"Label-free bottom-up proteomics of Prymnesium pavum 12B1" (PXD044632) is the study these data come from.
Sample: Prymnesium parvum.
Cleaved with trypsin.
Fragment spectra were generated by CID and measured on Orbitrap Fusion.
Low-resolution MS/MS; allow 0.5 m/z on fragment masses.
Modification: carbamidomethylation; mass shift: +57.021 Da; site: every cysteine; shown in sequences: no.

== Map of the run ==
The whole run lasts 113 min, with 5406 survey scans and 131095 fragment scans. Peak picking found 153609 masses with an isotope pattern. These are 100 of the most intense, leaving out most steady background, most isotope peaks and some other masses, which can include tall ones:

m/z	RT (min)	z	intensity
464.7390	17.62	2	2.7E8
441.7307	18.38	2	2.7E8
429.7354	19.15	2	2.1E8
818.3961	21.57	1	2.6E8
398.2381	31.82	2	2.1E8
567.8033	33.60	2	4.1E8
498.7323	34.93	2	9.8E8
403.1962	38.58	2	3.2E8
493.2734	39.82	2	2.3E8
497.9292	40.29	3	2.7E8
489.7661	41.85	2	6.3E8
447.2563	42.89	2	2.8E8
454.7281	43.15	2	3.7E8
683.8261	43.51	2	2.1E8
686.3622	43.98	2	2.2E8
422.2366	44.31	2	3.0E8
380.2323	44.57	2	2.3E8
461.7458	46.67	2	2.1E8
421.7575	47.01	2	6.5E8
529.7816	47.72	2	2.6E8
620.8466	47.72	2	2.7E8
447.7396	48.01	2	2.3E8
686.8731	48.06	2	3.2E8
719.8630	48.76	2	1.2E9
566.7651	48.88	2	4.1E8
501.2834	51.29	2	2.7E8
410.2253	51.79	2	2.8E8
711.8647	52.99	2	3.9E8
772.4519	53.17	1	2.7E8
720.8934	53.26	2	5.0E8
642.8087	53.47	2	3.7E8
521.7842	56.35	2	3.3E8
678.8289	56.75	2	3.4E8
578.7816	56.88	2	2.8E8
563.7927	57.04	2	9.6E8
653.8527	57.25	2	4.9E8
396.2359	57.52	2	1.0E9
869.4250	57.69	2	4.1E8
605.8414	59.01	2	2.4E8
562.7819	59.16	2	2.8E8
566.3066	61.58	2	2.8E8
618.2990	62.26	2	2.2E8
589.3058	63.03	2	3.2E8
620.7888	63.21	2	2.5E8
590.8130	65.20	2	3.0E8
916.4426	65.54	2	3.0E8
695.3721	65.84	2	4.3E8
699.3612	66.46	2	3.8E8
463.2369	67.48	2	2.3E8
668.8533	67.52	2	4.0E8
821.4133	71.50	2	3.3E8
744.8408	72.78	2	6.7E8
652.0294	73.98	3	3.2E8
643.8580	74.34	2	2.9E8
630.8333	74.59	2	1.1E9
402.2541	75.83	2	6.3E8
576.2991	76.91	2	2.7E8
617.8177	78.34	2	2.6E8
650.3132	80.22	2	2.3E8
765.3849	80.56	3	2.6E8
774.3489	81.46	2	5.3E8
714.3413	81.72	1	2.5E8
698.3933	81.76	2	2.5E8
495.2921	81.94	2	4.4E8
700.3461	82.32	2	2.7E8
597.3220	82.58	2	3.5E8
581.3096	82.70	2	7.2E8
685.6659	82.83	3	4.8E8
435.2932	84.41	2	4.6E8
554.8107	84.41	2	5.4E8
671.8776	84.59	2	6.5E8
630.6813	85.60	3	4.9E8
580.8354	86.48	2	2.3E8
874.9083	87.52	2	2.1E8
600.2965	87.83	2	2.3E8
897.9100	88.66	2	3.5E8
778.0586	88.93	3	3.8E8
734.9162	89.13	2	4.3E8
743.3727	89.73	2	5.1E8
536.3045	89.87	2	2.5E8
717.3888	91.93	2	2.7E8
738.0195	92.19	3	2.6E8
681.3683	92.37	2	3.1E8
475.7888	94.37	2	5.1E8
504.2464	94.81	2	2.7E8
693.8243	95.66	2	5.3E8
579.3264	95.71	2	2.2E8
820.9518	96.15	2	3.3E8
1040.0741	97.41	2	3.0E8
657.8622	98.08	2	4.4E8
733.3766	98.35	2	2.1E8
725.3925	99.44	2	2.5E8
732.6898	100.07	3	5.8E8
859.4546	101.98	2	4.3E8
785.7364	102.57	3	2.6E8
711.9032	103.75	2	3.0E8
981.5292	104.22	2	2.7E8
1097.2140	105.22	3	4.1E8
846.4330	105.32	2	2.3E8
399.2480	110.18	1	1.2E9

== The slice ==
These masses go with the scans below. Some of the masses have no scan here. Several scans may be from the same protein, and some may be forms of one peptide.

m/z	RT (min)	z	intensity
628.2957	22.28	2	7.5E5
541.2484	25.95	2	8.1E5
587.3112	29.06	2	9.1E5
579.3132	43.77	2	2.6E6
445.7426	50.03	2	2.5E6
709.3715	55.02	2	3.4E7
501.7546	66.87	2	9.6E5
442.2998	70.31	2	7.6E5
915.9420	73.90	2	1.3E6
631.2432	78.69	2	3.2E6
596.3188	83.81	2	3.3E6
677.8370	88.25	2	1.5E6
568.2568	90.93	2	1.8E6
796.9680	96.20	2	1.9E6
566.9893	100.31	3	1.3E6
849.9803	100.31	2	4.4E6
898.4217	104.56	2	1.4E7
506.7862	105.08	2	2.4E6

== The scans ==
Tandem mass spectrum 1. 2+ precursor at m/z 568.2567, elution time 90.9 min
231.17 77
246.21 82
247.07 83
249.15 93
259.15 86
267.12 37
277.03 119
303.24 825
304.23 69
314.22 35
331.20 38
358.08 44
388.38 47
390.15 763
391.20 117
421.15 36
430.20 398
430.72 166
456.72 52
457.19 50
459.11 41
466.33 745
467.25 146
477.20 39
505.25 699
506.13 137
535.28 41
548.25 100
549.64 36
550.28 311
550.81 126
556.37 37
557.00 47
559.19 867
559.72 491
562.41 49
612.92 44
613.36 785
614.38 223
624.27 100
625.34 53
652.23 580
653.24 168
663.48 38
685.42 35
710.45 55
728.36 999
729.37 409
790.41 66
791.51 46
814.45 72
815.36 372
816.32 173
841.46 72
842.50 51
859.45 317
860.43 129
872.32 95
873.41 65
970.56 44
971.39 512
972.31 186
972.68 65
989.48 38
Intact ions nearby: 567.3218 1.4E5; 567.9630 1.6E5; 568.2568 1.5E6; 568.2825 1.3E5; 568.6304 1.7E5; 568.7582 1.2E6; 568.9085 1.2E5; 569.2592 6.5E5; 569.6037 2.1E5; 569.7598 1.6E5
Suggested sequence: EFMDFYGVK
Reliability: 0.99
From: Uncharacterized protein (AB1Y20_012737, A0AB34ILH2)
Fragment annotation:
231.17 77 unassigned
246.21 82 y2
247.07 83 unassigned
249.15 93 a2
259.15 86 b2-H2O
267.12 37 unassigned
277.03 119 b2
303.24 825 y3
304.23 69 unassigned
314.22 35 unassigned
331.20 38 unassigned
358.08 44 unassigned
388.38 47 unassigned
390.15 763 b3-H2O
391.20 117 b3-H2O isotope
421.15 36 unassigned
430.20 398 y7^2+
430.72 166 unassigned
456.72 52 unassigned
457.19 50 unassigned
459.11 41 unassigned
466.33 745 y4
467.25 146 y4 isotope
477.20 39 unassigned
505.25 699 b4-H2O
506.13 137 b4-H2O isotope
535.28 41 unassigned
548.25 100 unassigned
549.64 36 unassigned
550.28 311 unassigned
550.81 126 unassigned
556.37 37 unassigned
557.00 47 unassigned
559.19 867 precursor-H2O^2+
559.72 491 unassigned
562.41 49 unassigned
612.92 44 unassigned
613.36 785 y5
614.38 223 y5 isotope
624.27 100 unassigned
625.34 53 unassigned
652.23 580 b5-H2O
653.24 168 b5-H2O isotope
663.48 38 unassigned
685.42 35 unassigned
710.45 55 y6-H2O
728.36 999 y6
729.37 409 y6 isotope
790.41 66 unassigned
791.51 46 unassigned
814.45 72 unassigned
815.36 372 b6-H2O
816.32 173 b6-H2O isotope
841.46 72 y7-H2O
842.50 51 unassigned
859.45 317 y7
860.43 129 y7 isotope
872.32 95 b7-H2O
873.41 65 b7-H2O isotope
970.56 44 unassigned
971.39 512 b8-H2O
972.31 186 b8-H2O isotope
972.68 65 unassigned
989.48 38 unassigned

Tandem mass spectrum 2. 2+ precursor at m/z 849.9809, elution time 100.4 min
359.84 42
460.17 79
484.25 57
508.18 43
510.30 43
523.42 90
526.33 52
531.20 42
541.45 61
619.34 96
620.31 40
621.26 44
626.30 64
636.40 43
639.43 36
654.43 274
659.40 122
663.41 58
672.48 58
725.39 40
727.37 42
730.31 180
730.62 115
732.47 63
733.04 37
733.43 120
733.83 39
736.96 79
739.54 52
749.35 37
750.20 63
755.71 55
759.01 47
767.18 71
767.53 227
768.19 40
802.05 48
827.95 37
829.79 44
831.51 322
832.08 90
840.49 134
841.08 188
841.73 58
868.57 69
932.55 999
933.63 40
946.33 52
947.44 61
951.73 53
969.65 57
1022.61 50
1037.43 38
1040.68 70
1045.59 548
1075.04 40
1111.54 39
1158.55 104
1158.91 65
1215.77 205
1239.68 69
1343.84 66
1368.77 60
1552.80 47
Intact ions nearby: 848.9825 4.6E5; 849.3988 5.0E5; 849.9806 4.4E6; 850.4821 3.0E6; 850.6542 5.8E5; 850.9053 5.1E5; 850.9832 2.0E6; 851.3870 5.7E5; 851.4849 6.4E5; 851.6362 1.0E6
Suggested sequence: LLEQGLITTAQAELAK
Reliability: 0.99
From: Uncharacterized protein (AB1Y20_012737, A0AB34ILH2)
Fragment annotation:
359.84 42 unassigned
460.17 79 unassigned
484.25 57 b4
508.18 43 unassigned
510.30 43 unassigned
523.42 90 b5-H2O or y10^2+
526.33 52 unassigned
531.20 42 unassigned
541.45 61 b5
619.34 96 unassigned
620.31 40 unassigned
621.26 44 unassigned
626.30 64 unassigned
636.40 43 b6-H2O
639.43 36 unassigned
654.43 274 b6
659.40 122 y6
663.41 58 unassigned
672.48 58 y13^2+
725.39 40 unassigned
727.37 42 unassigned
730.31 180 y7
730.62 115 unassigned
732.47 63 unassigned
733.04 37 unassigned
733.43 120 unassigned
733.83 39 unassigned
736.96 79 y14^2+
739.54 52 a7
749.35 37 unassigned
750.20 63 unassigned
755.71 55 unassigned
759.01 47 unassigned
767.18 71 unassigned
767.53 227 b7
768.19 40 unassigned
802.05 48 unassigned
827.95 37 unassigned
829.79 44 unassigned
831.51 322 y8
832.08 90 unassigned
840.49 134 unassigned
841.08 188 precursor-H2O^2+
841.73 58 unassigned
868.57 69 b8
932.55 999 y9
933.63 40 y9 isotope
946.33 52 unassigned
947.44 61 unassigned
951.73 53 b9-H2O
969.65 57 b9
1022.61 50 b10-H2O
1037.43 38 unassigned
1040.68 70 b10
1045.59 548 y10
1075.04 40 unassigned
1111.54 39 unassigned
1158.55 104 y11
1158.91 65 unassigned
1215.77 205 y12
1239.68 69 b12
1343.84 66 y13
1368.77 60 b13
1552.80 47 b15

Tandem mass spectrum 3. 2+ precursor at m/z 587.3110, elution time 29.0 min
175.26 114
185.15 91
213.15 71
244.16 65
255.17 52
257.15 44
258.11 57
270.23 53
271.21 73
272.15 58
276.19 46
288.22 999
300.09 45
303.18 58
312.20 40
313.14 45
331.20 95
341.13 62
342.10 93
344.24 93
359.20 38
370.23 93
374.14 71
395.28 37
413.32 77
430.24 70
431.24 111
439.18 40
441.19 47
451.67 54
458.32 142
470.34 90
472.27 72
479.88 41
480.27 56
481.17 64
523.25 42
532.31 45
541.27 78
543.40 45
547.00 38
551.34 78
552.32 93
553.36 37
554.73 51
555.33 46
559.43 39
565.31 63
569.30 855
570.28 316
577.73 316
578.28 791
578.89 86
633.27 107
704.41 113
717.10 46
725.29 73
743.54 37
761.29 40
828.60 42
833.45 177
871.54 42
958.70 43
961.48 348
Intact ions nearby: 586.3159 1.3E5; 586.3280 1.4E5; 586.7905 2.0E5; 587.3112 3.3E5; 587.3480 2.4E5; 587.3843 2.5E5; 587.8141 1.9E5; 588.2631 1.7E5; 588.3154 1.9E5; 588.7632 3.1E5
Suggested sequence: VIGAEATTGAGAR
Reliability: 0.99
From: Uncharacterized protein (AB1Y20_005065, A0AB34J337)
Fragment annotation:
175.26 114 y1
185.15 91 a2
213.15 71 b2
244.16 65 unassigned
255.17 52 unassigned
257.15 44 unassigned
258.11 57 unassigned
270.23 53 b3
271.21 73 unassigned
272.15 58 unassigned
276.19 46 unassigned
288.22 999 unassigned
300.09 45 unassigned
303.18 58 y3
312.20 40 unassigned
313.14 45 unassigned
331.20 95 unassigned
341.13 62 unassigned
342.10 93 unassigned
344.24 93 unassigned
359.20 38 unassigned
370.23 93 unassigned
374.14 71 y4
395.28 37 unassigned
413.32 77 y5-H2O
430.24 70 unassigned
431.24 111 y5
439.18 40 unassigned
441.19 47 unassigned
451.67 54 unassigned
458.32 142 unassigned
470.34 90 b5
472.27 72 unassigned
479.88 41 unassigned
480.27 56 unassigned
481.17 64 unassigned
523.25 42 b6-H2O
532.31 45 y6
541.27 78 b6
543.40 45 unassigned
547.00 38 unassigned
551.34 78 unassigned
552.32 93 unassigned
553.36 37 unassigned
554.73 51 unassigned
555.33 46 unassigned
559.43 39 unassigned
565.31 63 unassigned
569.30 855 unassigned
570.28 316 unassigned
577.73 316 unassigned
578.28 791 precursor-H2O^2+
578.89 86 unassigned
633.27 107 y7
704.41 113 y8
717.10 46 unassigned
725.29 73 unassigned
743.54 37 b8
761.29 40 unassigned
828.60 42 unassigned
833.45 177 y9
871.54 42 b10
958.70 43 unassigned
961.48 348 y11

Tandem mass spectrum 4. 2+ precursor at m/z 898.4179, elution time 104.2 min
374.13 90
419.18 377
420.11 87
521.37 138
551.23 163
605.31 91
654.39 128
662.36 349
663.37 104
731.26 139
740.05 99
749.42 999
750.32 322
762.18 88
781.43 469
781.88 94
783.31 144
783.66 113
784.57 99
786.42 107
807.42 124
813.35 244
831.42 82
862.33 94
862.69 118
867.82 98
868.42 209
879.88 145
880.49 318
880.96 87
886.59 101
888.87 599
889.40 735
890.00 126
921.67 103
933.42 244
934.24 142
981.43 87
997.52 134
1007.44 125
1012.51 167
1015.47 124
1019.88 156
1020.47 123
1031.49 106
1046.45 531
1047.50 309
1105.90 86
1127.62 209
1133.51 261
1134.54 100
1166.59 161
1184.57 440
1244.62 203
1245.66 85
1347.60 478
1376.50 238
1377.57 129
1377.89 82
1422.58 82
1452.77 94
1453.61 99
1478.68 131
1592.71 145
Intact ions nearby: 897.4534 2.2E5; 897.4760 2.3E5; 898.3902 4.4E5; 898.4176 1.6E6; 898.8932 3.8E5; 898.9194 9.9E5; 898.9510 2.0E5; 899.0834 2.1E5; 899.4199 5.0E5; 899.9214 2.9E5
Suggested sequence: VAFMYGDGSSPYFGLGK
Reliability: 0.99
From: Uncharacterized protein (AB1Y20_012737, A0AB34ILH2)
Fragment annotation:
374.13 90 y4
419.18 377 unassigned
420.11 87 unassigned
521.37 138 y5
551.23 163 unassigned
605.31 91 unassigned
654.39 128 unassigned
662.36 349 unassigned
663.37 104 unassigned
731.26 139 unassigned
740.05 99 y14^2+
749.42 999 unassigned
750.32 322 unassigned
762.18 88 unassigned
781.43 469 y7
781.88 94 unassigned
783.31 144 unassigned
783.66 113 unassigned
784.57 99 unassigned
786.42 107 unassigned
807.42 124 unassigned
813.35 244 y15^2+ or a8
831.42 82 unassigned
862.33 94 unassigned
862.69 118 unassigned
867.82 98 unassigned
868.42 209 y8
879.88 145 unassigned
880.49 318 unassigned
880.96 87 unassigned
886.59 101 unassigned
888.87 599 unassigned
889.40 735 precursor-H2O^2+
890.00 126 unassigned
921.67 103 unassigned
933.42 244 unassigned
934.24 142 unassigned
981.43 87 unassigned
997.52 134 unassigned
1007.44 125 unassigned
1012.51 167 y10
1015.47 124 b10
1019.88 156 unassigned
1020.47 123 unassigned
1031.49 106 unassigned
1046.45 531 unassigned
1047.50 309 unassigned
1105.90 86 unassigned
1127.62 209 y11
1133.51 261 unassigned
1134.54 100 unassigned
1166.59 161 y12-H2O
1184.57 440 y12
1244.62 203 unassigned
1245.66 85 unassigned
1347.60 478 y13
1376.50 238 unassigned
1377.57 129 unassigned
1377.89 82 unassigned
1422.58 82 b13
1452.77 94 unassigned
1453.61 99 unassigned
1478.68 131 y14
1592.71 145 b15

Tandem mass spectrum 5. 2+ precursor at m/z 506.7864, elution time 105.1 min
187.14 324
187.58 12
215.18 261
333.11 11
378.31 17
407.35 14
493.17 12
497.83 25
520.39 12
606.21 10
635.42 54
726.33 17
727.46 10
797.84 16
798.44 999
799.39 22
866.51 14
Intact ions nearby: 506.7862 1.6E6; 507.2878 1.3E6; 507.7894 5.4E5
Suggested sequence: TLYDLFLK
Reliability: 0.99
From: Uncharacterized protein (AB1Y20_012737, A0AB34ILH2)
Fragment annotation:
187.14 324 a2
187.58 12 unassigned
215.18 261 b2
333.11 11 unassigned
378.31 17 unassigned
407.35 14 y3
493.17 12 unassigned
497.83 25 precursor-H2O^2+
520.39 12 unassigned
606.21 10 unassigned
635.42 54 y5
726.33 17 unassigned
727.46 10 unassigned
797.84 16 unassigned
798.44 999 y6
799.39 22 y6 isotope
866.51 14 b7

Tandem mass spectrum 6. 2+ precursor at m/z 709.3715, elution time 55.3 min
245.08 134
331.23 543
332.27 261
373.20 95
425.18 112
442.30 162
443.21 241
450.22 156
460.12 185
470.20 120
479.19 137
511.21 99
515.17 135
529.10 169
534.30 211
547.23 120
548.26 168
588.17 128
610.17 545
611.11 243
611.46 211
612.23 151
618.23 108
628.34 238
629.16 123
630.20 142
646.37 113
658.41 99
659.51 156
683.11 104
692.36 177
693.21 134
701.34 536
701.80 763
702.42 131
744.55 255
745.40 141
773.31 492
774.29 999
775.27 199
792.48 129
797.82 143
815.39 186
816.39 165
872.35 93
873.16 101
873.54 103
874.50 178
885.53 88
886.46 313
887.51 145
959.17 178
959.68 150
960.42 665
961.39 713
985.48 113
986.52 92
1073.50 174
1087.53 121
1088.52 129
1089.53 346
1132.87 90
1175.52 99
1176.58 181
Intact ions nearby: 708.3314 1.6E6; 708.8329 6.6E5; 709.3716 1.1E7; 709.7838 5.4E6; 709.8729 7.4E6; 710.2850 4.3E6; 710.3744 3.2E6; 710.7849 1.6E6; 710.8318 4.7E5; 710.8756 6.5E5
Suggested sequence: unknown

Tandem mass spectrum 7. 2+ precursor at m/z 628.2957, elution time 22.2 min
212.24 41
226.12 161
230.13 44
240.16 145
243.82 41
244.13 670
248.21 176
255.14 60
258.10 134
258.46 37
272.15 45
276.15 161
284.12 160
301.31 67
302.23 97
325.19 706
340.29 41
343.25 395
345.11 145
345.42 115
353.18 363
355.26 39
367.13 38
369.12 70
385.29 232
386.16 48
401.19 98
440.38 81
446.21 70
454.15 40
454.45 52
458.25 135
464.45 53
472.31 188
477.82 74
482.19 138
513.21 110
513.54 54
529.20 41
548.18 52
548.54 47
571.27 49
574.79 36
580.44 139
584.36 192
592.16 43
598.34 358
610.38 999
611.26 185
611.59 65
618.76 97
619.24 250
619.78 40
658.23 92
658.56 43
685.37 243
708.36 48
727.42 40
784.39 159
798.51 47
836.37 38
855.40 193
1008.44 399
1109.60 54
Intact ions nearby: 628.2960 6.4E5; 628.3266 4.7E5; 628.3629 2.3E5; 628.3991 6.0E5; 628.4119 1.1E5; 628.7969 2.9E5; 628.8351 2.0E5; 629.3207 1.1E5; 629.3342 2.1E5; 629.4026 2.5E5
Suggested sequence: EGAEAAEPPQTR
Reliability: 0.90
From: Replication factor A C-terminal domain-containing protein (AB1Y20_003523, A0AB34J519)
Fragment annotation:
212.24 41 unassigned
226.12 161 unassigned
230.13 44 a3
240.16 145 b3-H2O
243.82 41 unassigned
244.13 670 unassigned
248.21 176 unassigned
255.14 60 unassigned
258.10 134 b3
258.46 37 unassigned
272.15 45 unassigned
276.15 161 y2
284.12 160 unassigned
301.31 67 unassigned
302.23 97 unassigned
325.19 706 unassigned
340.29 41 unassigned
343.25 395 unassigned
345.11 145 unassigned
345.42 115 unassigned
353.18 363 unassigned
355.26 39 unassigned
367.13 38 unassigned
369.12 70 b4-H2O
385.29 232 unassigned
386.16 48 unassigned
401.19 98 unassigned
440.38 81 b5-H2O
446.21 70 unassigned
454.15 40 unassigned
454.45 52 unassigned
458.25 135 b5
464.45 53 unassigned
472.31 188 unassigned
477.82 74 unassigned
482.19 138 unassigned
513.21 110 unassigned
513.54 54 unassigned
529.20 41 b6
548.18 52 unassigned
548.54 47 unassigned
571.27 49 unassigned
574.79 36 unassigned
580.44 139 y5-H2O
584.36 192 unassigned
592.16 43 unassigned
598.34 358 y5
610.38 999 unassigned
611.26 185 unassigned
611.59 65 unassigned
618.76 97 unassigned
619.24 250 precursor-H2O^2+
619.78 40 unassigned
658.23 92 b7
658.56 43 unassigned
685.37 243 unassigned
708.36 48 unassigned
727.42 40 unassigned
784.39 159 unassigned
798.51 47 y7
836.37 38 unassigned
855.40 193 unassigned
1008.44 399 unassigned
1109.60 54 y11-NH3

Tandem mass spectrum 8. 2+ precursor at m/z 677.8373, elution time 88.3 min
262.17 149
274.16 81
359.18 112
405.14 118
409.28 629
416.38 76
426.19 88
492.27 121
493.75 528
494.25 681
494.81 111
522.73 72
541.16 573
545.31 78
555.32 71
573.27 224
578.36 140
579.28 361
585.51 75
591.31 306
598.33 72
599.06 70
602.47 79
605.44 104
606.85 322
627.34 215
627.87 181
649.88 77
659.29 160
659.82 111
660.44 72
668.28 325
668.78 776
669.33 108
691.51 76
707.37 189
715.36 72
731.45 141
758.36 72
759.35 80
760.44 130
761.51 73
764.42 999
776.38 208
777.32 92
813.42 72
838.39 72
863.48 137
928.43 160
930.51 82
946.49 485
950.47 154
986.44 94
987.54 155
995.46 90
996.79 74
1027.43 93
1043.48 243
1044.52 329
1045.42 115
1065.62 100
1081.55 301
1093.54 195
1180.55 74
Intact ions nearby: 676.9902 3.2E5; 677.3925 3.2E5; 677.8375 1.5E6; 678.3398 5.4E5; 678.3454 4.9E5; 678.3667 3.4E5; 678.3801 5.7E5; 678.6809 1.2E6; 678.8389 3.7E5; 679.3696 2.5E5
Suggested sequence: AAFDSVGQGIFSR
Reliability: 0.99
From: Glycosyltransferase 61 catalytic domain-containing protein (AB1Y20_011694, A0AB34IJ47)
Fragment annotation:
262.17 149 y2 or a3
274.16 81 unassigned
359.18 112 unassigned
405.14 118 b4
409.28 629 y3
416.38 76 unassigned
426.19 88 unassigned
492.27 121 b5
493.75 528 unassigned
494.25 681 unassigned
494.81 111 unassigned
522.73 72 unassigned
541.16 573 unassigned
545.31 78 unassigned
555.32 71 unassigned
573.27 224 b6-H2O
578.36 140 unassigned
579.28 361 y5
585.51 75 unassigned
591.31 306 b6
598.33 72 unassigned
599.06 70 unassigned
602.47 79 unassigned
605.44 104 unassigned
606.85 322 y11^2+
627.34 215 unassigned
627.87 181 unassigned
649.88 77 unassigned
659.29 160 unassigned
659.82 111 unassigned
660.44 72 unassigned
668.28 325 unassigned
668.78 776 precursor-H2O^2+
669.33 108 unassigned
691.51 76 unassigned
707.37 189 y6
715.36 72 unassigned
731.45 141 unassigned
758.36 72 b8-H2O
759.35 80 b8-NH3
760.44 130 unassigned
761.51 73 unassigned
764.42 999 y7
776.38 208 b8
777.32 92 b8 isotope
813.42 72 unassigned
838.39 72 unassigned
863.48 137 y8
928.43 160 b10-H2O
930.51 82 unassigned
946.49 485 b10
950.47 154 y9
986.44 94 unassigned
987.54 155 unassigned
995.46 90 unassigned
996.79 74 unassigned
1027.43 93 unassigned
1043.48 243 unassigned
1044.52 329 unassigned
1045.42 115 unassigned
1065.62 100 y10
1081.55 301 unassigned
1093.54 195 b11
1180.55 74 b12

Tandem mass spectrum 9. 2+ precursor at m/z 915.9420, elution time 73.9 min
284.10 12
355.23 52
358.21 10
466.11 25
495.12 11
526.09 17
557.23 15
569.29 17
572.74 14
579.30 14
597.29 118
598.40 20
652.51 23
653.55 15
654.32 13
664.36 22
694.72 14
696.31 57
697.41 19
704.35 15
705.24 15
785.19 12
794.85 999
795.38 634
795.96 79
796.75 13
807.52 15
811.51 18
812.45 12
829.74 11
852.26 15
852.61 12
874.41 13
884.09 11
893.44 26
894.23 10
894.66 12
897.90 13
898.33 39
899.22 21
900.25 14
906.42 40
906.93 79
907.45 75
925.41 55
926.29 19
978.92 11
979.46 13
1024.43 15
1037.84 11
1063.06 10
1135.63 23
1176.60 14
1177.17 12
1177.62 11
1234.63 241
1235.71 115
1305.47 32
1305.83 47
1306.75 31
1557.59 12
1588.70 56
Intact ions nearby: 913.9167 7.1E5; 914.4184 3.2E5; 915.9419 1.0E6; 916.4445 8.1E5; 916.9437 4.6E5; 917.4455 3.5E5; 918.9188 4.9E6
Suggested sequence: IEPGEAPLVNDSGGGFGSK
Reliability: 0.99
From: Uncharacterized protein (AB1Y20_012737, A0AB34ILH2)
Fragment annotation:
284.10 12 unassigned
355.23 52 unassigned
358.21 10 unassigned
466.11 25 unassigned
495.12 11 unassigned
526.09 17 unassigned
557.23 15 unassigned
569.29 17 unassigned
572.74 14 unassigned
579.30 14 unassigned
597.29 118 b6
598.40 20 b6 isotope
652.51 23 unassigned
653.55 15 unassigned
654.32 13 unassigned
664.36 22 unassigned
694.72 14 unassigned
696.31 57 y8
697.41 19 y8 isotope
704.35 15 unassigned
705.24 15 unassigned
785.19 12 unassigned
794.85 999 y17^2+
795.38 634 unassigned
795.96 79 unassigned
796.75 13 unassigned
807.52 15 unassigned
811.51 18 unassigned
812.45 12 unassigned
829.74 11 unassigned
852.26 15 unassigned
852.61 12 unassigned
874.41 13 unassigned
884.09 11 unassigned
893.44 26 unassigned
894.23 10 unassigned
894.66 12 unassigned
897.90 13 unassigned
898.33 39 unassigned
899.22 21 unassigned
900.25 14 unassigned
906.42 40 b9
906.93 79 precursor-H2O^2+
907.45 75 unassigned
925.41 55 y10
926.29 19 y10 isotope
978.92 11 unassigned
979.46 13 unassigned
1024.43 15 unassigned
1037.84 11 unassigned
1063.06 10 unassigned
1135.63 23 b11
1176.60 14 unassigned
1177.17 12 unassigned
1177.62 11 unassigned
1234.63 241 y13
1235.71 115 y13 isotope
1305.47 32 unassigned
1305.83 47 y14
1306.75 31 y14 isotope
1557.59 12 unassigned
1588.70 56 y17

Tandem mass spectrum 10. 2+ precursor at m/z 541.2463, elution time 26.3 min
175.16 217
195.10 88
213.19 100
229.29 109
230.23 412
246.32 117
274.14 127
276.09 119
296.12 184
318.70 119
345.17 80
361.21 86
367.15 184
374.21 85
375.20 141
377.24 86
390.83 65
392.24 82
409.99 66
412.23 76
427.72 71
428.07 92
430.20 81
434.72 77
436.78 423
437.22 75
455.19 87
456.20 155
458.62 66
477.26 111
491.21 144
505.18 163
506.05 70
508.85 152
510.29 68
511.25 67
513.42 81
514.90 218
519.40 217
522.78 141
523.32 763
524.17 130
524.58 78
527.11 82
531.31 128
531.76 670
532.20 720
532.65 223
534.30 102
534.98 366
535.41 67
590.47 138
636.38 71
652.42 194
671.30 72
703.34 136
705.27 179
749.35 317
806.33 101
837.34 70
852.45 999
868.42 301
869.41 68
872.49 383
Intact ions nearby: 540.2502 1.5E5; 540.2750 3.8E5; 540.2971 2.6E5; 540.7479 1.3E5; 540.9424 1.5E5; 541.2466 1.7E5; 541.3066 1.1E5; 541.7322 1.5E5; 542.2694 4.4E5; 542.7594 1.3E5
Suggested sequence: TQFDGDAATR
Reliability: 0.99
From: Glycerophosphocholine acyltransferase 1 (AB1Y20_020717, A0AB34JVZ2)
Fragment annotation:
175.16 217 y1
195.10 88 unassigned
213.19 100 b2-NH3
229.29 109 unassigned
230.23 412 b2
246.32 117 unassigned
274.14 127 unassigned
276.09 119 y2
296.12 184 unassigned
318.70 119 unassigned
345.17 80 unassigned
361.21 86 unassigned
367.15 184 unassigned
374.21 85 unassigned
375.20 141 unassigned
377.24 86 b3
390.83 65 unassigned
392.24 82 unassigned
409.99 66 unassigned
412.23 76 unassigned
427.72 71 unassigned
428.07 92 unassigned
430.20 81 unassigned
434.72 77 unassigned
436.78 423 unassigned
437.22 75 unassigned
455.19 87 unassigned
456.20 155 unassigned
458.62 66 unassigned
477.26 111 unassigned
491.21 144 unassigned
505.18 163 unassigned
506.05 70 unassigned
508.85 152 unassigned
510.29 68 unassigned
511.25 67 unassigned
513.42 81 unassigned
514.90 218 unassigned
519.40 217 unassigned
522.78 141 unassigned
523.32 763 unassigned
524.17 130 unassigned
524.58 78 unassigned
527.11 82 unassigned
531.31 128 b5-H2O
531.76 670 unassigned
532.20 720 precursor-H2O^2+
532.65 223 unassigned
534.30 102 unassigned
534.98 366 unassigned
535.41 67 unassigned
590.47 138 y6
636.38 71 a6
652.42 194 unassigned
671.30 72 unassigned
703.34 136 unassigned
705.27 179 y7
749.35 317 unassigned
806.33 101 b8
837.34 70 unassigned
852.45 999 y8
868.42 301 unassigned
869.41 68 unassigned
872.49 383 unassigned

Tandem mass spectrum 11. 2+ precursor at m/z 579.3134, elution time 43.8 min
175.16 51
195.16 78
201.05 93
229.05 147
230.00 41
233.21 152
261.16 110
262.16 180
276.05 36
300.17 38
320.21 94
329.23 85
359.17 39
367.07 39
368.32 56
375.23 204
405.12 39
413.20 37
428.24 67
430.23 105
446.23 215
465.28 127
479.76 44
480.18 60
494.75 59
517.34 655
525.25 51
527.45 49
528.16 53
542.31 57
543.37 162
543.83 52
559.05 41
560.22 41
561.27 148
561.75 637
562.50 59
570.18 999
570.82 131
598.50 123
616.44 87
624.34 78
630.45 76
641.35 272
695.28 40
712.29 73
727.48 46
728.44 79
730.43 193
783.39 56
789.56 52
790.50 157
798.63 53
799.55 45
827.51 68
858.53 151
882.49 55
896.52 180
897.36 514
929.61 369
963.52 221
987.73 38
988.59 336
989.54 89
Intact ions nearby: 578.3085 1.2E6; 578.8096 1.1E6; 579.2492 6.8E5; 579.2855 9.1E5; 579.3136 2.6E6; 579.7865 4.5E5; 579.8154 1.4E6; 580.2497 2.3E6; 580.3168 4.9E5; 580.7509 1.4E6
Suggested sequence: VEAQNVAALSR
Reliability: 0.99
From: Uncharacterized protein (AB1Y20_012737, A0AB34ILH2)
Fragment annotation:
175.16 51 y1
195.16 78 unassigned
201.05 93 a2
229.05 147 b2
230.00 41 unassigned
233.21 152 unassigned
261.16 110 unassigned
262.16 180 y2
276.05 36 unassigned
300.17 38 b3
320.21 94 unassigned
329.23 85 unassigned
359.17 39 unassigned
367.07 39 unassigned
368.32 56 unassigned
375.23 204 y3
405.12 39 unassigned
413.20 37 unassigned
428.24 67 unassigned
430.23 105 y8^2+
446.23 215 y4
465.28 127 y9^2+
479.76 44 unassigned
480.18 60 unassigned
494.75 59 unassigned
517.34 655 y5
525.25 51 b5-NH3
527.45 49 unassigned
528.16 53 unassigned
542.31 57 b5
543.37 162 unassigned
543.83 52 unassigned
559.05 41 unassigned
560.22 41 unassigned
561.27 148 unassigned
561.75 637 unassigned
562.50 59 unassigned
570.18 999 precursor-H2O^2+
570.82 131 unassigned
598.50 123 unassigned
616.44 87 y6
624.34 78 b6-NH3
630.45 76 unassigned
641.35 272 b6
695.28 40 b7-NH3
712.29 73 b7
727.48 46 unassigned
728.44 79 unassigned
730.43 193 y7
783.39 56 b8
789.56 52 unassigned
790.50 157 unassigned
798.63 53 unassigned
799.55 45 unassigned
827.51 68 unassigned
858.53 151 y8
882.49 55 unassigned
896.52 180 b9
897.36 514 unassigned
929.61 369 y9
963.52 221 unassigned
987.73 38 unassigned
988.59 336 unassigned
989.54 89 unassigned

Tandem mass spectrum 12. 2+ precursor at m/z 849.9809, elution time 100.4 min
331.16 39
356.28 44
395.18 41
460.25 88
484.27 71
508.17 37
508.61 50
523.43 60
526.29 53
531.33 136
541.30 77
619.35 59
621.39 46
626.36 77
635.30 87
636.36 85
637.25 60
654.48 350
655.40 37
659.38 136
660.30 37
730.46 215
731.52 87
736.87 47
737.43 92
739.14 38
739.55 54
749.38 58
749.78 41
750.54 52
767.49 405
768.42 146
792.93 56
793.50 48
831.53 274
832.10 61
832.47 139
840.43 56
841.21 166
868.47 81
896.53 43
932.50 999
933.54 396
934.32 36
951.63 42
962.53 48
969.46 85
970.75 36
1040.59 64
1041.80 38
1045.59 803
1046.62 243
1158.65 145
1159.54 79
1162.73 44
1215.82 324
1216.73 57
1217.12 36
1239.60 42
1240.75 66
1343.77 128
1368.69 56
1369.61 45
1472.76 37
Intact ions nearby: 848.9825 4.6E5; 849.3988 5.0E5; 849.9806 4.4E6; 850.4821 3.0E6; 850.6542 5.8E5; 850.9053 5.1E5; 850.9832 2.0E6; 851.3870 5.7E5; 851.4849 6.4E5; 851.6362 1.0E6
The same precursor as scan 2 and at about the same time. Recurring here: that scan's y7, y8, y9, y10, y11, y12, y13 and y14^2+.
Suggested sequence: LLEQGLITTAQAELAK
Reliability: 0.99
From: Uncharacterized protein (AB1Y20_012737, A0AB34ILH2)
Fragment annotation:
331.16 39 y3
356.28 44 b3
395.18 41 unassigned
460.25 88 y4
484.27 71 b4
508.17 37 unassigned
508.61 50 unassigned
523.43 60 unassigned
526.29 53 unassigned
531.33 136 y5
541.30 77 b5
619.35 59 unassigned
621.39 46 unassigned
626.36 77 a6
635.30 87 unassigned
636.36 85 unassigned
637.25 60 unassigned
654.48 350 b6
655.40 37 b6 isotope
659.38 136 y6
660.30 37 y6 isotope
730.46 215 y7
731.52 87 y7 isotope
736.87 47 y14^2+
737.43 92 unassigned
739.14 38 unassigned
739.55 54 a7
749.38 58 b7-H2O
749.78 41 unassigned
750.54 52 unassigned
767.49 405 b7
768.42 146 b7 isotope
792.93 56 unassigned
793.50 48 y15^2+
831.53 274 y8
832.10 61 unassigned
832.47 139 unassigned
840.43 56 unassigned
841.21 166 precursor-H2O^2+
868.47 81 b8
896.53 43 unassigned
932.50 999 y9
933.54 396 y9 isotope
934.32 36 unassigned
951.63 42 b9-H2O
962.53 48 unassigned
969.46 85 b9
970.75 36 unassigned
1040.59 64 b10
1041.80 38 unassigned
1045.59 803 y10
1046.62 243 y10 isotope
1158.65 145 y11
1159.54 79 y11 isotope
1162.73 44 unassigned
1215.82 324 y12
1216.73 57 y12 isotope
1217.12 36 unassigned
1239.60 42 b12
1240.75 66 unassigned
1343.77 128 y13
1368.69 56 b13
1369.61 45 b13 isotope
1472.76 37 y14

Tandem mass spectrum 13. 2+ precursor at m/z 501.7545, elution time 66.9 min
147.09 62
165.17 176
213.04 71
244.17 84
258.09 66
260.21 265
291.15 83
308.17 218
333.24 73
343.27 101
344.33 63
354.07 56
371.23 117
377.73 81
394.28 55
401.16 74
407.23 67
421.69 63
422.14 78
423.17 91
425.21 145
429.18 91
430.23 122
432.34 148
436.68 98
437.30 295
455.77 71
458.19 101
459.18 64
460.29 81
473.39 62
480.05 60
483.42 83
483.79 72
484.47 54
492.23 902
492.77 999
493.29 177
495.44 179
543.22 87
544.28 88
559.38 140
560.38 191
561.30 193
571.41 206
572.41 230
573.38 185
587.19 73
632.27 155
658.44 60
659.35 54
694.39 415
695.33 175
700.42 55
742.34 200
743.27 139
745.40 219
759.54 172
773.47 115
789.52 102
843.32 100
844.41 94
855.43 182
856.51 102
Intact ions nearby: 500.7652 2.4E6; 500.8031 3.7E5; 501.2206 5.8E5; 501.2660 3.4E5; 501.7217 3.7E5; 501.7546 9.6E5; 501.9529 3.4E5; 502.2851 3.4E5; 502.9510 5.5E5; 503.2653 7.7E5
Suggested sequence: CPIAEVWK
Reliability: 0.99
From: Uncharacterized protein (AB1Y20_012737, A0AB34ILH2)
Fragment annotation:
147.09 62 y1
165.17 176 unassigned
213.04 71 unassigned
244.17 84 unassigned
258.09 66 b2
260.21 265 unassigned
291.15 83 unassigned
308.17 218 unassigned
333.24 73 y2
343.27 101 a3
344.33 63 unassigned
354.07 56 unassigned
371.23 117 b3
377.73 81 unassigned
394.28 55 unassigned
401.16 74 unassigned
407.23 67 unassigned
421.69 63 y7^2+
422.14 78 unassigned
423.17 91 unassigned
425.21 145 unassigned
429.18 91 unassigned
430.23 122 unassigned
432.34 148 y3
436.68 98 unassigned
437.30 295 unassigned
455.77 71 unassigned
458.19 101 unassigned
459.18 64 unassigned
460.29 81 unassigned
473.39 62 unassigned
480.05 60 unassigned
483.42 83 unassigned
483.79 72 unassigned
484.47 54 unassigned
492.23 902 unassigned
492.77 999 precursor-H2O^2+
493.29 177 unassigned
495.44 179 unassigned
543.22 87 y4-H2O or a5
544.28 88 y4-NH3
559.38 140 unassigned
560.38 191 unassigned
561.30 193 y4
571.41 206 b5
572.41 230 unassigned
573.38 185 unassigned
587.19 73 unassigned
632.27 155 y5
658.44 60 unassigned
659.35 54 unassigned
694.39 415 unassigned
695.33 175 unassigned
700.42 55 unassigned
742.34 200 unassigned
743.27 139 unassigned
745.40 219 y6
759.54 172 unassigned
773.47 115 unassigned
789.52 102 unassigned
843.32 100 unassigned
844.41 94 unassigned
855.43 182 unassigned
856.51 102 unassigned

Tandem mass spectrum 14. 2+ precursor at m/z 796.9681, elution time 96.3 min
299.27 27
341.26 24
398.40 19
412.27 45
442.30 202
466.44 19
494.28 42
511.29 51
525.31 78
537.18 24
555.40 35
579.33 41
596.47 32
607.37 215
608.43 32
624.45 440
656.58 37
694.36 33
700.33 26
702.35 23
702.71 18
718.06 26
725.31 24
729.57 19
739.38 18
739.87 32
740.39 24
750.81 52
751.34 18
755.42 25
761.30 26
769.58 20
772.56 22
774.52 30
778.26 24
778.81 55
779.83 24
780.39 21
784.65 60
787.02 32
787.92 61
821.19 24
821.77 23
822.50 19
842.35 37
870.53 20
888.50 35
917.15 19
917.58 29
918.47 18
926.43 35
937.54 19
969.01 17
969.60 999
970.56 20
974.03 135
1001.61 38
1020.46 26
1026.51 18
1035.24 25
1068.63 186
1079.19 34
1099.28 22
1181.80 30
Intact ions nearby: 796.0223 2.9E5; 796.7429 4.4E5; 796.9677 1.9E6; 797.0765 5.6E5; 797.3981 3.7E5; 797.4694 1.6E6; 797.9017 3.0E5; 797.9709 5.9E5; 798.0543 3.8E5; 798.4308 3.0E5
Suggested sequence: ILNALVPTDPTVLAR
Reliability: 0.98
From: UDP-N-acetylglucosamine--peptide N-acetylglucosaminyltransferase SPINDLY (AB1Y20_009950, A0AB34K5U3)
Fragment annotation:
299.27 27 unassigned
341.26 24 unassigned
398.40 19 unassigned
412.27 45 b4
442.30 202 unassigned
466.44 19 unassigned
494.28 42 unassigned
511.29 51 unassigned
525.31 78 b5
537.18 24 unassigned
555.40 35 unassigned
579.33 41 unassigned
596.47 32 a6
607.37 215 b6-NH3
608.43 32 b6-NH3 isotope
624.45 440 b6
656.58 37 y6
694.36 33 unassigned
700.33 26 unassigned
702.35 23 unassigned
702.71 18 unassigned
718.06 26 unassigned
725.31 24 unassigned
729.57 19 unassigned
739.38 18 unassigned
739.87 32 unassigned
740.39 24 unassigned
750.81 52 unassigned
751.34 18 unassigned
755.42 25 unassigned
761.30 26 unassigned
769.58 20 unassigned
772.56 22 unassigned
774.52 30 unassigned
778.26 24 unassigned
778.81 55 unassigned
779.83 24 unassigned
780.39 21 unassigned
784.65 60 unassigned
787.02 32 unassigned
787.92 61 unassigned
821.19 24 unassigned
821.77 23 unassigned
822.50 19 b8
842.35 37 unassigned
870.53 20 unassigned
888.50 35 unassigned
917.15 19 unassigned
917.58 29 unassigned
918.47 18 unassigned
926.43 35 unassigned
937.54 19 b9
969.01 17 unassigned
969.60 999 y9
970.56 20 y9 isotope
974.03 135 unassigned
1001.61 38 unassigned
1020.46 26 unassigned
1026.51 18 unassigned
1035.24 25 unassigned
1068.63 186 y10
1079.19 34 unassigned
1099.28 22 unassigned
1181.80 30 y11

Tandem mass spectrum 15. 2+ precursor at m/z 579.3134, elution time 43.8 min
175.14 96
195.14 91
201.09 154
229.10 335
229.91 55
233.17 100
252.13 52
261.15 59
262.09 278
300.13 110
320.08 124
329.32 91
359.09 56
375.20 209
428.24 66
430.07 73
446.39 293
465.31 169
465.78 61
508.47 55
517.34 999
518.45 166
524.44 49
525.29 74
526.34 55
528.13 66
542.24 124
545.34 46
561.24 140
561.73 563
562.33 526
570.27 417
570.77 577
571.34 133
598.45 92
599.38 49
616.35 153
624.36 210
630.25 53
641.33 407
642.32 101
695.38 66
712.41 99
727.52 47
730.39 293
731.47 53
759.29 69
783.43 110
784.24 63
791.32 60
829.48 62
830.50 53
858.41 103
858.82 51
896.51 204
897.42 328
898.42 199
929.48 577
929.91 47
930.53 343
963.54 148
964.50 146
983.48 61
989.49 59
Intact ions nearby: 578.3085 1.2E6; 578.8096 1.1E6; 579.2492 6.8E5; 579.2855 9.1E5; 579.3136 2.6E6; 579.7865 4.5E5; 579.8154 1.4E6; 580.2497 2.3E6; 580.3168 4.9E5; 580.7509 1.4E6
The same precursor as scan 11 and at about the same time. Recurring here: scan 11's y3, y4, y5, y6, y7, y8, y9 and y9^2+.
Suggested sequence: VEAQNVAALSR
Reliability: 0.99
From: Uncharacterized protein (AB1Y20_012737, A0AB34ILH2)
Fragment annotation:
175.14 96 y1
195.14 91 unassigned
201.09 154 a2
229.10 335 b2
229.91 55 unassigned
233.17 100 unassigned
252.13 52 unassigned
261.15 59 unassigned
262.09 278 y2
300.13 110 b3
320.08 124 unassigned
329.32 91 unassigned
359.09 56 unassigned
375.20 209 y3
428.24 66 unassigned
430.07 73 unassigned
446.39 293 y4
465.31 169 y9^2+
465.78 61 unassigned
508.47 55 unassigned
517.34 999 y5
518.45 166 y5 isotope
524.44 49 unassigned
525.29 74 b5-NH3
526.34 55 unassigned
528.13 66 unassigned
542.24 124 b5
545.34 46 unassigned
561.24 140 unassigned
561.73 563 unassigned
562.33 526 unassigned
570.27 417 unassigned
570.77 577 precursor-H2O^2+
571.34 133 unassigned
598.45 92 unassigned
599.38 49 unassigned
616.35 153 y6
624.36 210 b6-NH3
630.25 53 unassigned
641.33 407 b6
642.32 101 b6 isotope
695.38 66 b7-NH3
712.41 99 b7 or y7-H2O
727.52 47 unassigned
730.39 293 y7
731.47 53 y7 isotope
759.29 69 unassigned
783.43 110 b8
784.24 63 b8 isotope
791.32 60 unassigned
829.48 62 unassigned
830.50 53 unassigned
858.41 103 y8
858.82 51 unassigned
896.51 204 b9
897.42 328 unassigned
898.42 199 unassigned
929.48 577 y9
929.91 47 unassigned
930.53 343 unassigned
963.54 148 unassigned
964.50 146 unassigned
983.48 61 b10
989.49 59 unassigned

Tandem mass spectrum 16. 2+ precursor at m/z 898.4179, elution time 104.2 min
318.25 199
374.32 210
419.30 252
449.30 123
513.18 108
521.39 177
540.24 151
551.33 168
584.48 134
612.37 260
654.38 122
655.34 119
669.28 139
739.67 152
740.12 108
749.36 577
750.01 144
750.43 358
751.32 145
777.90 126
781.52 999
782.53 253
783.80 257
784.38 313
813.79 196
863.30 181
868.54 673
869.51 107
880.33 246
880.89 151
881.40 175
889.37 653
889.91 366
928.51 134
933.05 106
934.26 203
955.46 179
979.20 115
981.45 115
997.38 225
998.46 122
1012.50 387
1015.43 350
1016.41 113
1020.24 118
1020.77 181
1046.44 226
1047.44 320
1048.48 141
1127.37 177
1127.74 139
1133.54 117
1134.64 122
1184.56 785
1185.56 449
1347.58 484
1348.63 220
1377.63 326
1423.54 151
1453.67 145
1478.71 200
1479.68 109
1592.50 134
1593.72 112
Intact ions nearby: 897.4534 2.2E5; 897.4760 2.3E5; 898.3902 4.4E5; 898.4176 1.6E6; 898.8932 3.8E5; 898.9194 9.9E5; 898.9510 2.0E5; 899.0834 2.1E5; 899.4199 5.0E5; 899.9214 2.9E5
Same precursor as scan 4 and at about the same time. Recurring here: that scan's y5, y7, y8, y10, y12, y13, y14 and y14^2+.
Suggested sequence: VAFMYGDGSSPYFGLGK
Reliability: 0.99
From: Uncharacterized protein (AB1Y20_012737, A0AB34ILH2)
Fragment annotation:
318.25 199 b3
374.32 210 y4
419.30 252 unassigned
449.30 123 b4
513.18 108 unassigned
521.39 177 y5
540.24 151 unassigned
551.33 168 unassigned
584.48 134 unassigned
612.37 260 b5
654.38 122 unassigned
655.34 119 unassigned
669.28 139 b6
739.67 152 unassigned
740.12 108 y14^2+
749.36 577 unassigned
750.01 144 unassigned
750.43 358 unassigned
751.32 145 unassigned
777.90 126 unassigned
781.52 999 y7
782.53 253 y7 isotope
783.80 257 unassigned
784.38 313 b7
813.79 196 unassigned
863.30 181 unassigned
868.54 673 y8
869.51 107 y8 isotope
880.33 246 unassigned
880.89 151 unassigned
881.40 175 unassigned
889.37 653 precursor-H2O^2+
889.91 366 unassigned
928.51 134 b9
933.05 106 unassigned
934.26 203 unassigned
955.46 179 y9
979.20 115 unassigned
981.45 115 unassigned
997.38 225 b10-H2O
998.46 122 b10-H2O isotope
1012.50 387 y10
1015.43 350 b10
1016.41 113 b10 isotope
1020.24 118 unassigned
1020.77 181 unassigned
1046.44 226 unassigned
1047.44 320 unassigned
1048.48 141 unassigned
1127.37 177 unassigned
1127.74 139 unassigned
1133.54 117 unassigned
1134.64 122 unassigned
1184.56 785 y12
1185.56 449 y12 isotope
1347.58 484 y13
1348.63 220 y13 isotope
1377.63 326 unassigned
1423.54 151 unassigned
1453.67 145 unassigned
1478.71 200 y14
1479.68 109 unassigned
1592.50 134 unassigned
1593.72 112 unassigned

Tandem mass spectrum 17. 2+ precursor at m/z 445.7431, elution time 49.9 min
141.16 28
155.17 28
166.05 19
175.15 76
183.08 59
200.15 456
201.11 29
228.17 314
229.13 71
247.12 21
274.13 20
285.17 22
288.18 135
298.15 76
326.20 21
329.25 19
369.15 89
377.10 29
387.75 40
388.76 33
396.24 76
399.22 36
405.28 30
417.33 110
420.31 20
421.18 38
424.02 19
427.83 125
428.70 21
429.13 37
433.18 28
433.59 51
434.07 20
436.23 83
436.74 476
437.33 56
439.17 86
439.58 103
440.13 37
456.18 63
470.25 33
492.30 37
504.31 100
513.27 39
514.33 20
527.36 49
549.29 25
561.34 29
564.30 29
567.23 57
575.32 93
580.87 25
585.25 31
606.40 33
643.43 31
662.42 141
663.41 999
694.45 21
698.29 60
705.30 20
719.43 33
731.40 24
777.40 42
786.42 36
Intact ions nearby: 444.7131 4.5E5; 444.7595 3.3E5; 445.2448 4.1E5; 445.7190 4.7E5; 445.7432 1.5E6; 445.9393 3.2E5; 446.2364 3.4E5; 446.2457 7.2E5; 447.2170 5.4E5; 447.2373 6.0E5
Suggested sequence: NIGNAFVR
Reliability: 0.95
From: UDP-N-acetylglucosamine--peptide N-acetylglucosaminyltransferase SPINDLY (AB1Y20_009950, A0AB34K5U3)
Fragment annotation:
141.16 28 unassigned
155.17 28 unassigned
166.05 19 unassigned
175.15 76 y1
183.08 59 unassigned
200.15 456 a2
201.11 29 unassigned
228.17 314 b2
229.13 71 unassigned
247.12 21 unassigned
274.13 20 y2
285.17 22 b3
288.18 135 unassigned
298.15 76 unassigned
326.20 21 unassigned
329.25 19 unassigned
369.15 89 unassigned
377.10 29 unassigned
387.75 40 unassigned
388.76 33 unassigned
396.24 76 unassigned
399.22 36 b4
405.28 30 unassigned
417.33 110 unassigned
420.31 20 unassigned
421.18 38 y3
424.02 19 unassigned
427.83 125 unassigned
428.70 21 unassigned
429.13 37 unassigned
433.18 28 unassigned
433.59 51 unassigned
434.07 20 unassigned
436.23 83 unassigned
436.74 476 precursor-H2O^2+
437.33 56 unassigned
439.17 86 unassigned
439.58 103 unassigned
440.13 37 unassigned
456.18 63 unassigned
470.25 33 b5
492.30 37 y4
504.31 100 unassigned
513.27 39 unassigned
514.33 20 unassigned
527.36 49 unassigned
549.29 25 unassigned
561.34 29 unassigned
564.30 29 unassigned
567.23 57 unassigned
575.32 93 unassigned
580.87 25 unassigned
585.25 31 unassigned
606.40 33 y5
643.43 31 unassigned
662.42 141 unassigned
663.41 999 y6
694.45 21 unassigned
698.29 60 b7-H2O
705.30 20 unassigned
719.43 33 unassigned
731.40 24 unassigned
777.40 42 unassigned
786.42 36 unassigned

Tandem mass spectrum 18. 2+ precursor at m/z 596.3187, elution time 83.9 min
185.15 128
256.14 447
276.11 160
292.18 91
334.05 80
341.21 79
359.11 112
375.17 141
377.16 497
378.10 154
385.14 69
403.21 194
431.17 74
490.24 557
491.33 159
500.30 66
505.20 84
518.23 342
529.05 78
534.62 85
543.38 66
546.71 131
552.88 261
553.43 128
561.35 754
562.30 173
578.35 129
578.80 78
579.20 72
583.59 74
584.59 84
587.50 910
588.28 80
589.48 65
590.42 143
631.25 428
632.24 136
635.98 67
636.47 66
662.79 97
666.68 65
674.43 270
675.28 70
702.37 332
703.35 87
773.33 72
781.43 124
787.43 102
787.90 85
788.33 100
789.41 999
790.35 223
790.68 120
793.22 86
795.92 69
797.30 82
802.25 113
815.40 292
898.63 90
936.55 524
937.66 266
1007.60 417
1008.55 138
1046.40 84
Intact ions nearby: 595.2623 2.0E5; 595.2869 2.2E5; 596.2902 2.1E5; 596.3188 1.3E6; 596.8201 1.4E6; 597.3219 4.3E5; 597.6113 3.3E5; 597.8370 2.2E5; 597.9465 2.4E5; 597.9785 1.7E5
Suggested sequence: SPAFDLALTTR
Reliability: 0.99
From: Uncharacterized protein (AB1Y20_012737, A0AB34ILH2)
Fragment annotation:
185.15 128 b2
256.14 447 b3
276.11 160 y2
292.18 91 unassigned
334.05 80 unassigned
341.21 79 unassigned
359.11 112 unassigned
375.17 141 a4
377.16 497 y3
378.10 154 y3 isotope
385.14 69 b4-H2O
403.21 194 b4
431.17 74 unassigned
490.24 557 y4
491.33 159 y4 isotope
500.30 66 b5-H2O
505.20 84 unassigned
518.23 342 b5
529.05 78 unassigned
534.62 85 unassigned
543.38 66 y5-H2O
546.71 131 unassigned
552.88 261 y10^2+
553.43 128 unassigned
561.35 754 y5
562.30 173 y5 isotope
578.35 129 unassigned
578.80 78 unassigned
579.20 72 unassigned
583.59 74 unassigned
584.59 84 unassigned
587.50 910 precursor-H2O^2+
588.28 80 unassigned
589.48 65 unassigned
590.42 143 unassigned
631.25 428 b6
632.24 136 b6 isotope
635.98 67 unassigned
636.47 66 unassigned
662.79 97 unassigned
666.68 65 unassigned
674.43 270 y6
675.28 70 y6 isotope
702.37 332 b7
703.35 87 b7 isotope
773.33 72 unassigned
781.43 124 unassigned
787.43 102 a8
787.90 85 unassigned
788.33 100 unassigned
789.41 999 y7
790.35 223 y7 isotope
790.68 120 unassigned
793.22 86 unassigned
795.92 69 unassigned
797.30 82 unassigned
802.25 113 unassigned
815.40 292 b8
898.63 90 unassigned
936.55 524 y8
937.66 266 y8 isotope
1007.60 417 y9
1008.55 138 y9 isotope
1046.40 84 unassigned

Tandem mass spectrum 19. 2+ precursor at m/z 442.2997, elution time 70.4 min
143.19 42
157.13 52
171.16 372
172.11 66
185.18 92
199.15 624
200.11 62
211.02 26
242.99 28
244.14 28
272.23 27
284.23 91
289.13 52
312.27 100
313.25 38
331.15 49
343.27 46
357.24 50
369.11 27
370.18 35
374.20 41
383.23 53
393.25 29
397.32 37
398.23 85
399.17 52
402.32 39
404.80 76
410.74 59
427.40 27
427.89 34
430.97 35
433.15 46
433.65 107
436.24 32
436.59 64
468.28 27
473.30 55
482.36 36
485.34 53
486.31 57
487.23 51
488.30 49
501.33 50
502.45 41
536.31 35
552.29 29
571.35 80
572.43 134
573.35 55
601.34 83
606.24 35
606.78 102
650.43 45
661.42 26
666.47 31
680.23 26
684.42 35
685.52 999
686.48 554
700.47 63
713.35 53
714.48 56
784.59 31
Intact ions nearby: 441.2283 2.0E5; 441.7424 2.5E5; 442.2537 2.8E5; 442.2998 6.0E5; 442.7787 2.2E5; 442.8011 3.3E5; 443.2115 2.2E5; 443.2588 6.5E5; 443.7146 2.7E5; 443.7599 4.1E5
Suggested sequence: VVLAVLAAK
Reliability: 0.99
From: Uncharacterized protein (AB1Y20_012737, A0AB34ILH2)
Fragment annotation:
143.19 42 unassigned
157.13 52 unassigned
171.16 372 a2
172.11 66 unassigned
185.18 92 unassigned
199.15 624 b2
200.11 62 unassigned
211.02 26 unassigned
242.99 28 unassigned
244.14 28 unassigned
272.23 27 y3-NH3
284.23 91 a3
289.13 52 y3
312.27 100 b3
313.25 38 unassigned
331.15 49 unassigned
343.27 46 unassigned
357.24 50 unassigned
369.11 27 unassigned
370.18 35 unassigned
374.20 41 unassigned
383.23 53 b4
393.25 29 unassigned
397.32 37 unassigned
398.23 85 unassigned
399.17 52 unassigned
402.32 39 y4
404.80 76 unassigned
410.74 59 unassigned
427.40 27 unassigned
427.89 34 unassigned
430.97 35 unassigned
433.15 46 unassigned
433.65 107 precursor-H2O^2+
436.24 32 unassigned
436.59 64 unassigned
468.28 27 unassigned
473.30 55 unassigned
482.36 36 b5
485.34 53 unassigned
486.31 57 unassigned
487.23 51 unassigned
488.30 49 unassigned
501.33 50 y5
502.45 41 unassigned
536.31 35 unassigned
552.29 29 unassigned
571.35 80 unassigned
572.43 134 y6
573.35 55 y6 isotope
601.34 83 unassigned
606.24 35 unassigned
606.78 102 unassigned
650.43 45 unassigned
661.42 26 unassigned
666.47 31 b7
680.23 26 unassigned
684.42 35 unassigned
685.52 999 y7
686.48 554 y7 isotope
700.47 63 unassigned
713.35 53 unassigned
714.48 56 unassigned
784.59 31 y8

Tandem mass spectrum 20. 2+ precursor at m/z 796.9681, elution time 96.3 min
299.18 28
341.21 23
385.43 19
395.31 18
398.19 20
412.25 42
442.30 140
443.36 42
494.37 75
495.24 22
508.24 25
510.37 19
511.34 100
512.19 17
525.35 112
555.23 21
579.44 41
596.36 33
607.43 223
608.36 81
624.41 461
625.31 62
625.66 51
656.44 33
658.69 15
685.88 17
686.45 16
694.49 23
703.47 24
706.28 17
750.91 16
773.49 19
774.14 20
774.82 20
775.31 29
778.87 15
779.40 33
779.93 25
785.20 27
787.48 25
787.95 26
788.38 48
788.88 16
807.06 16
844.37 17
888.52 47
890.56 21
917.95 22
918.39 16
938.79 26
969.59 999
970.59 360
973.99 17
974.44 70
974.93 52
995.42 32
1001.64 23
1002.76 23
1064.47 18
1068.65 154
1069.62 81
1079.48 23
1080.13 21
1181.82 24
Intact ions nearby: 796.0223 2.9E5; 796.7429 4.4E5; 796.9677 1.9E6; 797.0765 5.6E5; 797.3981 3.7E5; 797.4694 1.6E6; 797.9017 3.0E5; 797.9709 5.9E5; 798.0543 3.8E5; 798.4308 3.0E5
The same precursor as scan 14 and at about the same time. The peaks in common include scan 14's b4, b5, b6, y6, y9, y10 and y11.
Suggested sequence: ILNALVPTDPTVLAR
Reliability: 0.90
From: UDP-N-acetylglucosamine--peptide N-acetylglucosaminyltransferase SPINDLY (AB1Y20_009950, A0AB34K5U3)
Fragment annotation:
299.18 28 unassigned
341.21 23 unassigned
385.43 19 unassigned
395.31 18 unassigned
398.19 20 unassigned
412.25 42 b4
442.30 140 unassigned
443.36 42 unassigned
494.37 75 unassigned
495.24 22 unassigned
508.24 25 b5-NH3
510.37 19 unassigned
511.34 100 unassigned
512.19 17 unassigned
525.35 112 b5
555.23 21 unassigned
579.44 41 unassigned
596.36 33 a6
607.43 223 b6-NH3
608.36 81 b6-NH3 isotope
624.41 461 b6
625.31 62 b6 isotope
625.66 51 unassigned
656.44 33 y6
658.69 15 unassigned
685.88 17 unassigned
686.45 16 unassigned
694.49 23 unassigned
703.47 24 b7-H2O
706.28 17 unassigned
750.91 16 unassigned
773.49 19 unassigned
774.14 20 unassigned
774.82 20 unassigned
775.31 29 unassigned
778.87 15 unassigned
779.40 33 unassigned
779.93 25 unassigned
785.20 27 unassigned
787.48 25 unassigned
787.95 26 precursor-H2O^2+
788.38 48 unassigned
788.88 16 unassigned
807.06 16 unassigned
844.37 17 unassigned
888.52 47 unassigned
890.56 21 unassigned
917.95 22 unassigned
918.39 16 unassigned
938.79 26 unassigned
969.59 999 y9
970.59 360 y9 isotope
973.99 17 unassigned
974.44 70 unassigned
974.93 52 unassigned
995.42 32 unassigned
1001.64 23 unassigned
1002.76 23 unassigned
1064.47 18 unassigned
1068.65 154 y10
1069.62 81 y10 isotope
1079.48 23 unassigned
1080.13 21 unassigned
1181.82 24 y11

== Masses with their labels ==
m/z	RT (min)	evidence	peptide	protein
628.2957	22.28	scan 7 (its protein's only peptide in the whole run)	EGAEAAEPPQTR	Replication factor A C-terminal domain-containing protein (A0AB34J519) (rests on one peptide)
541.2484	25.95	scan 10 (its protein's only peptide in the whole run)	TQFDGDAATR	Glycerophosphocholine acyltransferase 1 (A0AB34JVZ2) (rests on one peptide)
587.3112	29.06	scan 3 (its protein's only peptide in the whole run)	VIGAEATTGAGAR	Uncharacterized protein (A0AB34J337) (rests on one peptide)
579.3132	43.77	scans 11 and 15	VEAQNVAALSR	Uncharacterized protein (A0AB34ILH2)
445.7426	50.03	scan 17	NIGNAFVR	UDP-N-acetylglucosamine--peptide N-acetylglucosaminyltransferase SPINDLY (A0AB34K5U3)
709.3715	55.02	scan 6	unlabelled	-
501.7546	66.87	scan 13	CPIAEVWK	Uncharacterized protein (A0AB34ILH2)
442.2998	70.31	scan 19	VVLAVLAAK	Uncharacterized protein (A0AB34ILH2)
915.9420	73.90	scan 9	IEPGEAPLVNDSGGGFGSK	Uncharacterized protein (A0AB34ILH2)
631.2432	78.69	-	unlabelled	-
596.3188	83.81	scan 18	SPAFDLALTTR	Uncharacterized protein (A0AB34ILH2)
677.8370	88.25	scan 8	AAFDSVGQGIFSR	Glycosyltransferase 61 catalytic domain-containing protein (A0AB34IJ47)
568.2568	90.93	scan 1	EFMDFYGVK	Uncharacterized protein (A0AB34ILH2)
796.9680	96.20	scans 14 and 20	ILNALVPTDPTVLAR	UDP-N-acetylglucosamine--peptide N-acetylglucosaminyltransferase SPINDLY (A0AB34K5U3)
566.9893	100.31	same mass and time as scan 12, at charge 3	LLEQGLITTAQAELAK	Uncharacterized protein (A0AB34ILH2)
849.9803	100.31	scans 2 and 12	LLEQGLITTAQAELAK	Uncharacterized protein (A0AB34ILH2)
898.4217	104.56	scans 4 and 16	VAFMYGDGSSPYFGLGK	Uncharacterized protein (A0AB34ILH2)
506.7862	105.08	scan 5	TLYDLFLK	Uncharacterized protein (A0AB34ILH2)

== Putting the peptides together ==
- Scans 1, 2, 4, 5, 9, 11, 12, 13, 15, 16, 18 and 19: 9 peptides of Uncharacterized protein (AB1Y20_012737, A0AB34ILH2). These scans cover residues 2758-2766, 2804-2814, 2987-3003, 4036-4046, 4388-4406, 5421-5429, 5574-5589, 5719-5726 and 5748-5755 of its 6388 residues.
- Scans 14, 17 and 20: 2 peptides of UDP-N-acetylglucosamine--peptide N-acetylglucosaminyltransferase SPINDLY (AB1Y20_009950, A0AB34K5U3). These scans cover residues 263-270 and 556-570 of its 799 residues.